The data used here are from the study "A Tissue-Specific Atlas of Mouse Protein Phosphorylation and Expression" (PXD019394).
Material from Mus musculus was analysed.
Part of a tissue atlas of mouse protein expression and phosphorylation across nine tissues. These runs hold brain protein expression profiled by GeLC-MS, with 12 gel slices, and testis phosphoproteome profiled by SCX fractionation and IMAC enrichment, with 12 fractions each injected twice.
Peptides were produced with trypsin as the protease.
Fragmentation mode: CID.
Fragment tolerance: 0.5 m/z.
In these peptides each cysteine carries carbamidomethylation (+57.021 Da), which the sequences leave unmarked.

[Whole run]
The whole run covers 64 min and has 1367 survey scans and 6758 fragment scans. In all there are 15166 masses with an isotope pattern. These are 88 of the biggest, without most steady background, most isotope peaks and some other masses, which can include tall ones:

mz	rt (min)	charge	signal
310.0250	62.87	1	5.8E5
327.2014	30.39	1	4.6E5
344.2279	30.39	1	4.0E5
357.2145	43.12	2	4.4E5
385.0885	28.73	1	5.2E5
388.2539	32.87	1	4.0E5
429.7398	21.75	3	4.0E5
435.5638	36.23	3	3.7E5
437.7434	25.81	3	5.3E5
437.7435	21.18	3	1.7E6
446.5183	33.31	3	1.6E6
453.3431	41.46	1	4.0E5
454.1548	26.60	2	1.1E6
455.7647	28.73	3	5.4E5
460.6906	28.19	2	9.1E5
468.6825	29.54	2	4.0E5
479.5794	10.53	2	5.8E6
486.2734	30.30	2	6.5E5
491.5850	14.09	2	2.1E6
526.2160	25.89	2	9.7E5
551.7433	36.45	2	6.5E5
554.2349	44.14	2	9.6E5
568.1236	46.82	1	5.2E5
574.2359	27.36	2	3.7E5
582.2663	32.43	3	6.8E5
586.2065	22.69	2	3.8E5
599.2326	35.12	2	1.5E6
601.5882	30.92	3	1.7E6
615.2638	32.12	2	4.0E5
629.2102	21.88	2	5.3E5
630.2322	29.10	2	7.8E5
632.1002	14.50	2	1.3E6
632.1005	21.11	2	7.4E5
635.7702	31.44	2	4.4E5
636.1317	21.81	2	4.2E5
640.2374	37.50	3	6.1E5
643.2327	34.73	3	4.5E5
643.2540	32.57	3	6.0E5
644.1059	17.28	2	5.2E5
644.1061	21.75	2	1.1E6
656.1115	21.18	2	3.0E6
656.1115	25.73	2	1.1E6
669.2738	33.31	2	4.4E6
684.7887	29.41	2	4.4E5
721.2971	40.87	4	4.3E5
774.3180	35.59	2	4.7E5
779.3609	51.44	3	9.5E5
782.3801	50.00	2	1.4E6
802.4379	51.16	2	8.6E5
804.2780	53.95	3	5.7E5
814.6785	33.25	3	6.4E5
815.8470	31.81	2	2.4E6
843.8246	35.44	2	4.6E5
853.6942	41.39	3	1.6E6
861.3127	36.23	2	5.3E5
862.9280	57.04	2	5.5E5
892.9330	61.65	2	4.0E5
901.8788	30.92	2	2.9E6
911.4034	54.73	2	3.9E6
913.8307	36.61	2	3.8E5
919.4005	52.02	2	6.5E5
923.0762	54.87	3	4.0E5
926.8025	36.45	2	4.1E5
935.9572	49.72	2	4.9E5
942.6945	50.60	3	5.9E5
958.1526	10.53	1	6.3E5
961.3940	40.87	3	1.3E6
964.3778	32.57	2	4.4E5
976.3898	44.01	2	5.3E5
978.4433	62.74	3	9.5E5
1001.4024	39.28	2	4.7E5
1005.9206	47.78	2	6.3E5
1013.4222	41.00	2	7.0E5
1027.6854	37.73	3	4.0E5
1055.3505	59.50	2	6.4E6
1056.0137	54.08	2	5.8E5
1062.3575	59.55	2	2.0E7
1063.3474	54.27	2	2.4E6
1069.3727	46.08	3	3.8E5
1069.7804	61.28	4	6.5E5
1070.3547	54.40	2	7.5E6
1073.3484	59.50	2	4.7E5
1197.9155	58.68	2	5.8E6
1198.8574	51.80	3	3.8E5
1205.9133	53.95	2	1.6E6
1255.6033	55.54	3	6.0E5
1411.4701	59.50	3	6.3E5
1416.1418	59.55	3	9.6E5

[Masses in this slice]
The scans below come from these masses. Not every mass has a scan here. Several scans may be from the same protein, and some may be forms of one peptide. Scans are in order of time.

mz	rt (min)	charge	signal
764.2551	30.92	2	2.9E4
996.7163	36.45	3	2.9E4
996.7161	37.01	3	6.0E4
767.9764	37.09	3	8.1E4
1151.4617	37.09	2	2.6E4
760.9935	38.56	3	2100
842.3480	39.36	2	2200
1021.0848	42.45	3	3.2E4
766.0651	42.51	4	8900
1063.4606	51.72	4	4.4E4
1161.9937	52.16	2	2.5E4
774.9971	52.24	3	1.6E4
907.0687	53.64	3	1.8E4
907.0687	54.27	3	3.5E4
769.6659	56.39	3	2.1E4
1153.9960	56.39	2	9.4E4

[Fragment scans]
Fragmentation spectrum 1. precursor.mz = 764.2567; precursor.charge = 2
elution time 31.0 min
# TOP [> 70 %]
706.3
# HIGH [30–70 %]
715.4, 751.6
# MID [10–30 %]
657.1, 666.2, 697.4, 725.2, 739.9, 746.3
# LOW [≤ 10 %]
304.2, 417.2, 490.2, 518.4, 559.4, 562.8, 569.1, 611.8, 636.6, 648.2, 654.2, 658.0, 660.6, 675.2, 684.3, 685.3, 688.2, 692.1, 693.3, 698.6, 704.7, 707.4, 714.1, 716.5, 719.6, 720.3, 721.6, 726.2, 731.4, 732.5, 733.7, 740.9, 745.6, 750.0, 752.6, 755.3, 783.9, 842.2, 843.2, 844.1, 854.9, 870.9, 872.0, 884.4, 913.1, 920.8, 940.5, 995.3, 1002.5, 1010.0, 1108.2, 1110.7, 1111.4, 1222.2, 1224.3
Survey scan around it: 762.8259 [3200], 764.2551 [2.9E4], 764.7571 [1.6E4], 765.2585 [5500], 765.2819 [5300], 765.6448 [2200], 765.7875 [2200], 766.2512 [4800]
Likeliest peptide: GTEETS[Phospho]WS[Phospho]GEER (high); or GTEET[Phospho]SWS[Phospho]GEER (very low)
Protein: Splicing factor, arginine/serine-rich 19 (Scaf1, Q5U4C3)
Fragment matches, assuming the first:
518.4	b5
559.4	y5-H3PO4
657.1	y5
658.0	y5 isotope
715.4	precursor-H3PO4++
755.3	precursor-H2O++
1111.4	y8

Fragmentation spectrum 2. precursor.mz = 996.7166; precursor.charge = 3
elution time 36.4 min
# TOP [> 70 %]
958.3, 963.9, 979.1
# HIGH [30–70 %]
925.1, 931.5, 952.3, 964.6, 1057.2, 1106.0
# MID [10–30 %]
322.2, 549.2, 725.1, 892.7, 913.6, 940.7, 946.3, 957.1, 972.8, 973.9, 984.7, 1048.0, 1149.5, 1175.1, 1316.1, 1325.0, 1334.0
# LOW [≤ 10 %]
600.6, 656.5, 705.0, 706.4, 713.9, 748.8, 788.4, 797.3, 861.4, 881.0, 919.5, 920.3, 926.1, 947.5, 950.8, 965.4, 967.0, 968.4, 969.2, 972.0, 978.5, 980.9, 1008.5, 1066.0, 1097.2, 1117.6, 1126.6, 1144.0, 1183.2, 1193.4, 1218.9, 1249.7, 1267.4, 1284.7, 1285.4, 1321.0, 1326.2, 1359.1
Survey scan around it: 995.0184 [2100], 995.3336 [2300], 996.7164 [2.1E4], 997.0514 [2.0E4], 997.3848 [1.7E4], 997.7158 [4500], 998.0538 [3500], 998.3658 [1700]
Likeliest peptide: VDSSTNSSPS[Phospho]PQQS[Phospho]ESLS[Phospho]PAHTSDFR (moderate); or VDSSTNSSPS[Phospho]PQQS[Phospho]ESLSPAHTS[Phospho]DFR (very low); or VDSSTNSSPS[Phospho]PQQS[Phospho]ESLSPAHT[Phospho]SDFR (very low)
Protein: B-cell CLL/lymphoma 7 protein family member B (Bcl7b, Q921K9)
Fragment matches, assuming the first:
322.2	y2
549.2	y9++
600.6	y11-H3PO4++
713.9	y12++
788.4	y13-H2O++
797.3	y13++ or b15-H3PO4++
881.0	b16-H2O++
925.1	y16-H3PO4++ or y15++
946.3	b17++
973.9	y16++
980.9	b18-H3PO4++
1008.5	y17-H3PO4++
1057.2	y18-H3PO4++ or y17++
1097.2	y9 or y18-H2O++
1106.0	y18++
1144.0	y20-H3PO4++
1149.5	y19++
1193.4	y20++ or y10-NH3
1267.4	b12 or b23-H2O++
1285.4	b24-H3PO4++
1325.0	b24-H2O++
1334.0	b24++

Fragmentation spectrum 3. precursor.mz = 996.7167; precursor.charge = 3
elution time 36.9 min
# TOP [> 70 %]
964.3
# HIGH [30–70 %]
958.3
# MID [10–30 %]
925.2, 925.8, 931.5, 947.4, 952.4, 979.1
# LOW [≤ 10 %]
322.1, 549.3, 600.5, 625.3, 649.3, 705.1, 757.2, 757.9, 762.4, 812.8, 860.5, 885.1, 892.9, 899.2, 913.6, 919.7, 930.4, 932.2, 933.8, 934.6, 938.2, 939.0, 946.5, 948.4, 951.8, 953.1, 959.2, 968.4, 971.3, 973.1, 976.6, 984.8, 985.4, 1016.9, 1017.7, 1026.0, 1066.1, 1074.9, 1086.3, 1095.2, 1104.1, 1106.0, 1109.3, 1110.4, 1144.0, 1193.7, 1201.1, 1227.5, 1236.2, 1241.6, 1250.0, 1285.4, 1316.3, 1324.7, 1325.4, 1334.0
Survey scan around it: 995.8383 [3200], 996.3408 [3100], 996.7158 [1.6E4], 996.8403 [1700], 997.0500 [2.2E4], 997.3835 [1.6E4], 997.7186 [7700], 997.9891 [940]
Likeliest peptide: VDSSTNS[Phospho]SPS[Phospho]PQQSESLS[Phospho]PAHTSDFR (low); or VDSSTNSS[Phospho]PS[Phospho]PQQSESLS[Phospho]PAHTSDFR (very low); or VDS[Phospho]STNSSPS[Phospho]PQQSESLS[Phospho]PAHTSDFR (very low); or VDSS[Phospho]TNSSPS[Phospho]PQQSESLS[Phospho]PAHTSDFR (very low)
Protein: B-cell CLL/lymphoma 7 protein family member B (Bcl7b, Q921K9)
Fragment matches, assuming the first:
322.1	y2
549.3	y9++
600.5	y11-H3PO4++
625.3	y5
762.4	y6
925.8	y24+++ or y16-NH3++
930.4	y8
931.5	y25-H3PO4+++
933.8	y16++
946.5	b17++
964.3	precursor-H3PO4+++
968.4	y17-H3PO4++
1066.1	y18++
1144.0	y20-H3PO4++
1227.5	b23-H3PO4++
1250.0	y21++
1334.0	b24++

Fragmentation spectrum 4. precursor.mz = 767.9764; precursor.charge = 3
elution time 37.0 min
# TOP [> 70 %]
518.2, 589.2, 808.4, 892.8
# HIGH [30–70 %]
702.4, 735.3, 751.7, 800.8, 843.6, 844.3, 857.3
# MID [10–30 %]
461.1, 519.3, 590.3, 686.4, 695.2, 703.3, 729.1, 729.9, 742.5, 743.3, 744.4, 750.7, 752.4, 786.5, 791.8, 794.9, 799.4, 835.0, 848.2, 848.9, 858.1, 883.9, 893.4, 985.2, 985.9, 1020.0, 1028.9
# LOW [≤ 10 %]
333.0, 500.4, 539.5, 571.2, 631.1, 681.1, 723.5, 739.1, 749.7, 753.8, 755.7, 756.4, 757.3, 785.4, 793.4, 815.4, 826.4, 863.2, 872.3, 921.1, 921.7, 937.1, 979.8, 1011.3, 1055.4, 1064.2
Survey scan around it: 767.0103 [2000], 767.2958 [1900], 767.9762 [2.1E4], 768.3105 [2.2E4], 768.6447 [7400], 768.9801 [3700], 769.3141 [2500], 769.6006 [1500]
Likeliest peptide: S[Phospho]RTS[Phospho]VQT[Phospho]EDDQLIAGQSAR (low); or S[Phospho]RT[Phospho]SVQT[Phospho]EDDQLIAGQSAR (very low); or SRT[Phospho]S[Phospho]VQT[Phospho]EDDQLIAGQSAR (very low); or S[Phospho]RT[Phospho]S[Phospho]VQTEDDQLIAGQSAR (very low)
Protein: Catenin alpha-1 (Ctnna1, P26231) (or a close relative)
Fragment matches, assuming the first:
333.0	y3
461.1	y4
518.2	y5
519.3	y5 isotope
571.2	y6-H2O
589.2	y6
590.3	y6 isotope
631.1	b10-H3PO4++
695.2	b11-H3PO4++
702.4	y7
703.3	y7 isotope
735.3	precursor-H3PO4+++
742.5	y13++
744.4	b11++
751.7	b12-H3PO4++
757.3	y14-H3PO4++
791.8	b12-H2O++
800.8	b12++
808.4	b13-H3PO4++
815.4	y8
843.6	b14-H3PO4++
857.3	b13++
872.3	b15-H3PO4++
883.9	b14-H2O++
892.8	b14++
979.8	b17-H3PO4++
1020.0	b17-H2O++
1028.9	b17++
1055.4	b18-H2O++

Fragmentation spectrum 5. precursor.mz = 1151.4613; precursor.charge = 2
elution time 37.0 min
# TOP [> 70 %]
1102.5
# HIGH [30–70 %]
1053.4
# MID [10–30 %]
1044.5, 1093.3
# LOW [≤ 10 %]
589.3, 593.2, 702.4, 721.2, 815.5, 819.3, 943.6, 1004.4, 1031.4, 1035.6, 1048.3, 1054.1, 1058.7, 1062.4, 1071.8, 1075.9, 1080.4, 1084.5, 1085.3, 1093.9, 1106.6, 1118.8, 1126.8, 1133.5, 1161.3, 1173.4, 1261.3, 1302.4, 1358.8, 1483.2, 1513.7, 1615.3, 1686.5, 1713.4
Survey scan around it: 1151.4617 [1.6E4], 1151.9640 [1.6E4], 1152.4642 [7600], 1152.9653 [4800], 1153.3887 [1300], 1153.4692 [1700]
Likeliest peptide: S[Phospho]RTS[Phospho]VQT[Phospho]EDDQLIAGQSAR (low); or S[Phospho]RT[Phospho]SVQT[Phospho]EDDQLIAGQSAR (very low); or SRT[Phospho]S[Phospho]VQT[Phospho]EDDQLIAGQSAR (very low)
Protein: Catenin alpha-1 (Ctnna1, P26231) (or a close relative)
Fragment matches, assuming the first:
589.3	y6
593.2	b5-H3PO4
702.4	y7
721.2	b6-H3PO4
943.6	y9
1031.4	b8-H3PO4
1058.7	y10
1102.5	precursor-H3PO4++
1173.4	y11
1261.3	b10-H3PO4
1513.7	y14-H3PO4
1686.5	b14-H3PO4

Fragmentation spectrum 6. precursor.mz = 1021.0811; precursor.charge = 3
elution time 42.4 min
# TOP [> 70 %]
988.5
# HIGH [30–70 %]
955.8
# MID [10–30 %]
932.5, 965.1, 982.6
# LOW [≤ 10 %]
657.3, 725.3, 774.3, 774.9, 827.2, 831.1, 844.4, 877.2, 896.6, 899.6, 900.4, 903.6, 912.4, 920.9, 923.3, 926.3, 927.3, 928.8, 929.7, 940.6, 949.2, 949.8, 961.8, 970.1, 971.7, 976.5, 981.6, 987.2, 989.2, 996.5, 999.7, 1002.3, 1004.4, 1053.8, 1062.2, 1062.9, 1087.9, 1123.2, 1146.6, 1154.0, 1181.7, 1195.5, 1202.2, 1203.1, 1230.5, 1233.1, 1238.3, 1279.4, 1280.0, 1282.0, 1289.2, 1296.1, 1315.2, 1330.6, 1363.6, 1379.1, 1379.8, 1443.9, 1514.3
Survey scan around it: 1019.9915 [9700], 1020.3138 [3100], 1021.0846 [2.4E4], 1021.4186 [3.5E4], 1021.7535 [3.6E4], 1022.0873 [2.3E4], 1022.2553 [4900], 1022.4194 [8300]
Likeliest peptide: APS[Phospho]PAPAVS[Phospho]PKREVLYDS[Phospho]EGLS[Phospho]ADER (high)
Protein: Splicing factor, arginine/serine-rich 19 (Scaf1, Q5U4C3)
Fragment matches:
774.3	b14++
831.1	b15++
920.9	b17-H3PO4++
932.5	y24-H3PO4+++
970.1	b17++
988.5	precursor-H3PO4+++
1123.2	y9
1154.0	b21-H3PO4++
1195.5	y19++
1203.1	b21++
1230.5	y21-H3PO4++
1330.6	b24-H3PO4++
1363.6	y23++
1379.8	b24++

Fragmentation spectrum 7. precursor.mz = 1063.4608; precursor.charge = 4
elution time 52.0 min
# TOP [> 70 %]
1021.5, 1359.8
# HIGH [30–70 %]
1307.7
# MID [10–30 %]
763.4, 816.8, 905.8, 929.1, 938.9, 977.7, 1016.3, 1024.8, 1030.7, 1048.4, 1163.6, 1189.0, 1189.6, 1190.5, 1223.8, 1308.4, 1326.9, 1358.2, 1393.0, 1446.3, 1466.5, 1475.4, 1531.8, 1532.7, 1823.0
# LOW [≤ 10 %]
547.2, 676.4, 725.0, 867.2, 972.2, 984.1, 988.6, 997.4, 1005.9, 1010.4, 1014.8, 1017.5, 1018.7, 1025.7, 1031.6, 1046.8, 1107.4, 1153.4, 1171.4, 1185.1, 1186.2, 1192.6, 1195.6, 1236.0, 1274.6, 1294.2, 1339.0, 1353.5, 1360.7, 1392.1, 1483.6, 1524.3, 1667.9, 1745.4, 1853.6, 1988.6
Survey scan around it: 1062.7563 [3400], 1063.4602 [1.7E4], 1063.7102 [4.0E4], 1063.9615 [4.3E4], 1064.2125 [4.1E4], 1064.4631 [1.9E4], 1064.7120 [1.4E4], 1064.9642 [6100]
Likeliest peptide: VAPPPPALT[Phospho]PDS[Phospho]QTVDSSCKT[Phospho]PEVSFLPEEASEDTGVR (very low); or VAPPPPALT[Phospho]PDSQTVDS[Phospho]SCKT[Phospho]PEVSFLPEEASEDTGVR (very low); or VAPPPPALT[Phospho]PDSQTVDSS[Phospho]CKT[Phospho]PEVSFLPEEASEDTGVR (very low); or VAPPPPALT[Phospho]PDS[Phospho]QTVDSS[Phospho]CKTPEVSFLPEEASEDTGVR (very low)
Protein: Splicing factor, arginine/serine-rich 19 (Scaf1, Q5U4C3), if the peptide is right
Fragment matches, assuming the first:
547.2	y5
676.4	y6
763.4	y7
1021.5	b10
1171.4	y11-H2O
1189.6	y11
1190.5	y11 isotope
1308.4	b23++
1358.2	b24++
1359.8	y24++
1393.0	b25-H2O++ or b25-NH3++
1475.4	b26++
1823.0	b18-H3PO4

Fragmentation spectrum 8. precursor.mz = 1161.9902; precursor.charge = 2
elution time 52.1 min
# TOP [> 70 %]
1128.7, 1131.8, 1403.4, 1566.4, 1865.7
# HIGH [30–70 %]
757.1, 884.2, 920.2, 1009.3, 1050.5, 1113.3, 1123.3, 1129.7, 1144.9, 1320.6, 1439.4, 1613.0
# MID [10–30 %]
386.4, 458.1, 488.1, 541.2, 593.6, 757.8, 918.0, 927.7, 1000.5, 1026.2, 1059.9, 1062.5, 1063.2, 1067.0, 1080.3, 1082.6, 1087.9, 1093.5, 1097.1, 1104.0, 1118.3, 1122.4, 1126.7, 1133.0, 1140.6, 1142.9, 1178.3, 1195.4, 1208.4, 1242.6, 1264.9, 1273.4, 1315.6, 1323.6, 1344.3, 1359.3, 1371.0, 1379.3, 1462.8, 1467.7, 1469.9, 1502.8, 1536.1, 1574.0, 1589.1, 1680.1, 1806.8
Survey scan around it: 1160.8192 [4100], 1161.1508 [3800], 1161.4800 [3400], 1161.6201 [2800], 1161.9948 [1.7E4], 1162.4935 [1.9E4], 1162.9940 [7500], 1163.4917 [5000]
Likeliest peptide: ACLLPETVNM[Oxidation]EEYPYDAEY (high)
Protein: Aldose reductase-related protein 2 (Akr1b8, P45377)
Fragment matches:
458.1	b4
757.1	y6
884.2	b8
920.2	y7
1178.3	y9
1403.4	b12
1439.4	y11
1566.4	b13
1865.7	y15

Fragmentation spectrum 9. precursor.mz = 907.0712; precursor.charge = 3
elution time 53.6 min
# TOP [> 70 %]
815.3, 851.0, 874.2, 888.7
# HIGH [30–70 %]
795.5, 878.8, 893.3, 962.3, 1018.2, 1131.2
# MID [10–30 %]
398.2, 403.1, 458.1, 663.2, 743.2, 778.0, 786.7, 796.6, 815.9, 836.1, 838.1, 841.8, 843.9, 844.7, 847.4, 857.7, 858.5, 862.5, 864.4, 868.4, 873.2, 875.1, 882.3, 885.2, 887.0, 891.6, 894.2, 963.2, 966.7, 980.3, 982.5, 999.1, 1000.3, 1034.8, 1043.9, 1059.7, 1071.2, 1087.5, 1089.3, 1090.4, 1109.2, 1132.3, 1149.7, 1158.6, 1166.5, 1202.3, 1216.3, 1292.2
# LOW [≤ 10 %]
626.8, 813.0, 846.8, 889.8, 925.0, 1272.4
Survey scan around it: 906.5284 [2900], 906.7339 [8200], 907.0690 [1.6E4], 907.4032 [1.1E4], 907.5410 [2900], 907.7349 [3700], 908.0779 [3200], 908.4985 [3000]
Likeliest peptide: VDTAASSSWLAGSCS[Phospho]PVS[Phospho]PPVVDLR at M+1 (high); or VDTAASSSWLAGS[Phospho]CS[Phospho]PVSPPVVDLR at M+1 (very low)
Protein: Inhibitor of Bruton tyrosine kinase (Ibtk, Q6ZPR6)
Fragment matches, assuming the first:
398.2	y7++
403.1	y3
458.1	b5
663.2	y11++
743.2	y12++
786.7	y13++
795.5	y7
796.6	y7 isotope
815.3	y14++
851.0	y15++
864.4	y8-H3PO4
874.2	precursor-H3PO4+++
878.8	b17++
962.3	y8
963.2	y8 isotope
1000.3	y17++ or b10-H2O
1018.2	b10
1043.9	y18++
1059.7	b21-H3PO4++ or b20++
1087.5	y19++
1089.3	b11
1090.4	b11 isotope
1109.2	b21++ or b22-H3PO4++
1131.2	y20++
1158.6	y10 or b22++
1166.5	y21++
1272.4	b24++

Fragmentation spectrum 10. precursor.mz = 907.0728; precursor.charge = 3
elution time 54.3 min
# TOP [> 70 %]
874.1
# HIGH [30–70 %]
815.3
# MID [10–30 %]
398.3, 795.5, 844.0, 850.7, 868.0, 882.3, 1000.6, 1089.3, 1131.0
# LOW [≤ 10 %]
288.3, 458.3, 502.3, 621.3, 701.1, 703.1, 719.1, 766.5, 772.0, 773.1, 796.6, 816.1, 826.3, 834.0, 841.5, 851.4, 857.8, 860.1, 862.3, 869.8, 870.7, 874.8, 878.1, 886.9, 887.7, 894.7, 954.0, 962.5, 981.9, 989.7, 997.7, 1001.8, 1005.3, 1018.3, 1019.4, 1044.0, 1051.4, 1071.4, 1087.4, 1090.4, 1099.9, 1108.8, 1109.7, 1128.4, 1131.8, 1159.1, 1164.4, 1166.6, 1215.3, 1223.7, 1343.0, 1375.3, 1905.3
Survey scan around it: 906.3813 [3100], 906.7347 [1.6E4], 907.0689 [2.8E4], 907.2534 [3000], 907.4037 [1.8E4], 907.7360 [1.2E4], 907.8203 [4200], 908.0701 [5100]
Likeliest peptide: VDTAASSSWLAGS[Phospho]CS[Phospho]PVSPPVVDLR at M+1 (high); or VDTAASSSWLAGSCS[Phospho]PVS[Phospho]PPVVDLR at M+1 (very low); or VDTAASSSWLAGS[Phospho]CSPVS[Phospho]PPVVDLR at M+1 (very low)
Protein: Inhibitor of Bruton tyrosine kinase (Ibtk, Q6ZPR6)
Fragment matches, assuming the first:
398.3	y7++
502.3	y4
701.1	b8-H2O
703.1	y12++
719.1	b8
766.5	y14-H3PO4++
795.5	y7
796.6	y7 isotope
815.3	y14++
850.7	y15++
874.1	precursor-H3PO4+++
882.3	y8
1000.6	y17++
1001.8	b19-H2O++
1018.3	b10
1044.0	y18++
1071.4	b11-H2O
1087.4	y19++
1089.3	b11
1090.4	b11 isotope
1099.9	b21-H2O++
1108.8	b21++
1128.4	b12-H2O
1131.0	y20++
1166.6	y21++
1215.3	b13-H3PO4
1223.7	b24-H3PO4++
1375.3	b14-H3PO4

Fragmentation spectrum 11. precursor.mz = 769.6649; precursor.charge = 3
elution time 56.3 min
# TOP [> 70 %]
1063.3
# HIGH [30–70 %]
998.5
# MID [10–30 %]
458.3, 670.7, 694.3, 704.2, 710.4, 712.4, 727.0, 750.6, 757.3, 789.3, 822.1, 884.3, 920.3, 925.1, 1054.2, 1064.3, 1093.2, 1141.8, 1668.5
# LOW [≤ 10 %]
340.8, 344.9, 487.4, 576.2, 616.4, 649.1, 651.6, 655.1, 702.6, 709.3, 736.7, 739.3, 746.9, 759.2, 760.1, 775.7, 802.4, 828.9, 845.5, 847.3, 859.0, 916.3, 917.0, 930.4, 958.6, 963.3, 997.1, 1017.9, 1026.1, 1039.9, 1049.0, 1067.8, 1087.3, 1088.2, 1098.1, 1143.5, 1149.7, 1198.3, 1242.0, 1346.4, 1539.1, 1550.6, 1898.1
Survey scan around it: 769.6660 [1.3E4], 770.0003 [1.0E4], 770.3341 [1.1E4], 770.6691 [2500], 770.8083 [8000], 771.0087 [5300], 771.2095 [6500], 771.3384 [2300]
Compared with scan 8, the neutral mass is about 15.99 Da lighter. Shared peaks include scan 8's b4, b8, y6 and y7. Shifted by that mass: that scan's b13 to 1550.6.
Likeliest peptide: ACLLPETVNMEEYPYDAEY (high)
Protein: Aldose reductase-related protein 2 (Akr1b8, P45377)
Fragment matches:
458.3	b4
694.3	b12++
739.3	y6-H2O
757.3	y6
884.3	b8
920.3	y7
963.3	b16++
998.5	b9
1063.3	b18++
1550.6	b13

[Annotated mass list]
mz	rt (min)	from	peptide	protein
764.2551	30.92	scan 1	GTEETS[Phospho]WS[Phospho]GEER (site uncertain)	Scaf1
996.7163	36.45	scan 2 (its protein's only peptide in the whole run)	VDSSTNSSPS[Phospho]PQQS[Phospho]ESLS[Phospho]PAHTSDFR (site uncertain)	Bcl7b (rests on one peptide)
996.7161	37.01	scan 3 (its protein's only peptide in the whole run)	VDSSTNS[Phospho]SPS[Phospho]PQQSESLS[Phospho]PAHTSDFR (site uncertain)	Bcl7b (rests on one peptide)
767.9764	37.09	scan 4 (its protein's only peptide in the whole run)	S[Phospho]RTS[Phospho]VQT[Phospho]EDDQLIAGQSAR (site uncertain)	Ctnna1 (or a close relative) (rests on one peptide)
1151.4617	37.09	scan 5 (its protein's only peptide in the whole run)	S[Phospho]RTS[Phospho]VQT[Phospho]EDDQLIAGQSAR (site uncertain)	Ctnna1 (or a close relative) (rests on one peptide)
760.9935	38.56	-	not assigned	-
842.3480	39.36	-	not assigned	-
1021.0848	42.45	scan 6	APS[Phospho]PAPAVS[Phospho]PKREVLYDS[Phospho]EGLS[Phospho]ADER	Scaf1
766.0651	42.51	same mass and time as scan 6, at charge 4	APS[Phospho]PAPAVS[Phospho]PKREVLYDS[Phospho]EGLS[Phospho]ADER	Scaf1
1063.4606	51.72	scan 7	VAPPPPALT[Phospho]PDS[Phospho]QTVDSSCKT[Phospho]PEVSFLPEEASEDTGVR (only a guess)	Scaf1, if the peptide is right
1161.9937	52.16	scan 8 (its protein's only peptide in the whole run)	ACLLPETVNM[Oxidation]EEYPYDAEY	Akr1b8 (rests on one peptide)
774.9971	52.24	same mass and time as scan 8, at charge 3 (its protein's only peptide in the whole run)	ACLLPETVNM[Oxidation]EEYPYDAEY	Akr1b8 (rests on one peptide)
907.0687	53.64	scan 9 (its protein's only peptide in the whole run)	VDTAASSSWLAGSCS[Phospho]PVS[Phospho]PPVVDLR at M+1 (site uncertain)	Ibtk (rests on one peptide)
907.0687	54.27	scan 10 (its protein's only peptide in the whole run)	VDTAASSSWLAGS[Phospho]CS[Phospho]PVSPPVVDLR at M+1 (site uncertain)	Ibtk (rests on one peptide)
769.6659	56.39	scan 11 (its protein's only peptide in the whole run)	ACLLPETVNMEEYPYDAEY	Akr1b8 (rests on one peptide)
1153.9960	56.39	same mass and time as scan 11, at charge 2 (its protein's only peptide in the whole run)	ACLLPETVNMEEYPYDAEY	Akr1b8 (rests on one peptide)

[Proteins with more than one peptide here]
- Scans 1 and 6: 2 peptides of Splicing factor, arginine/serine-rich 19 (Scaf1, Q5U4C3). These scans cover residues 674-699 and 905-916 of its 1256 residues. Scan 7 may belong here too.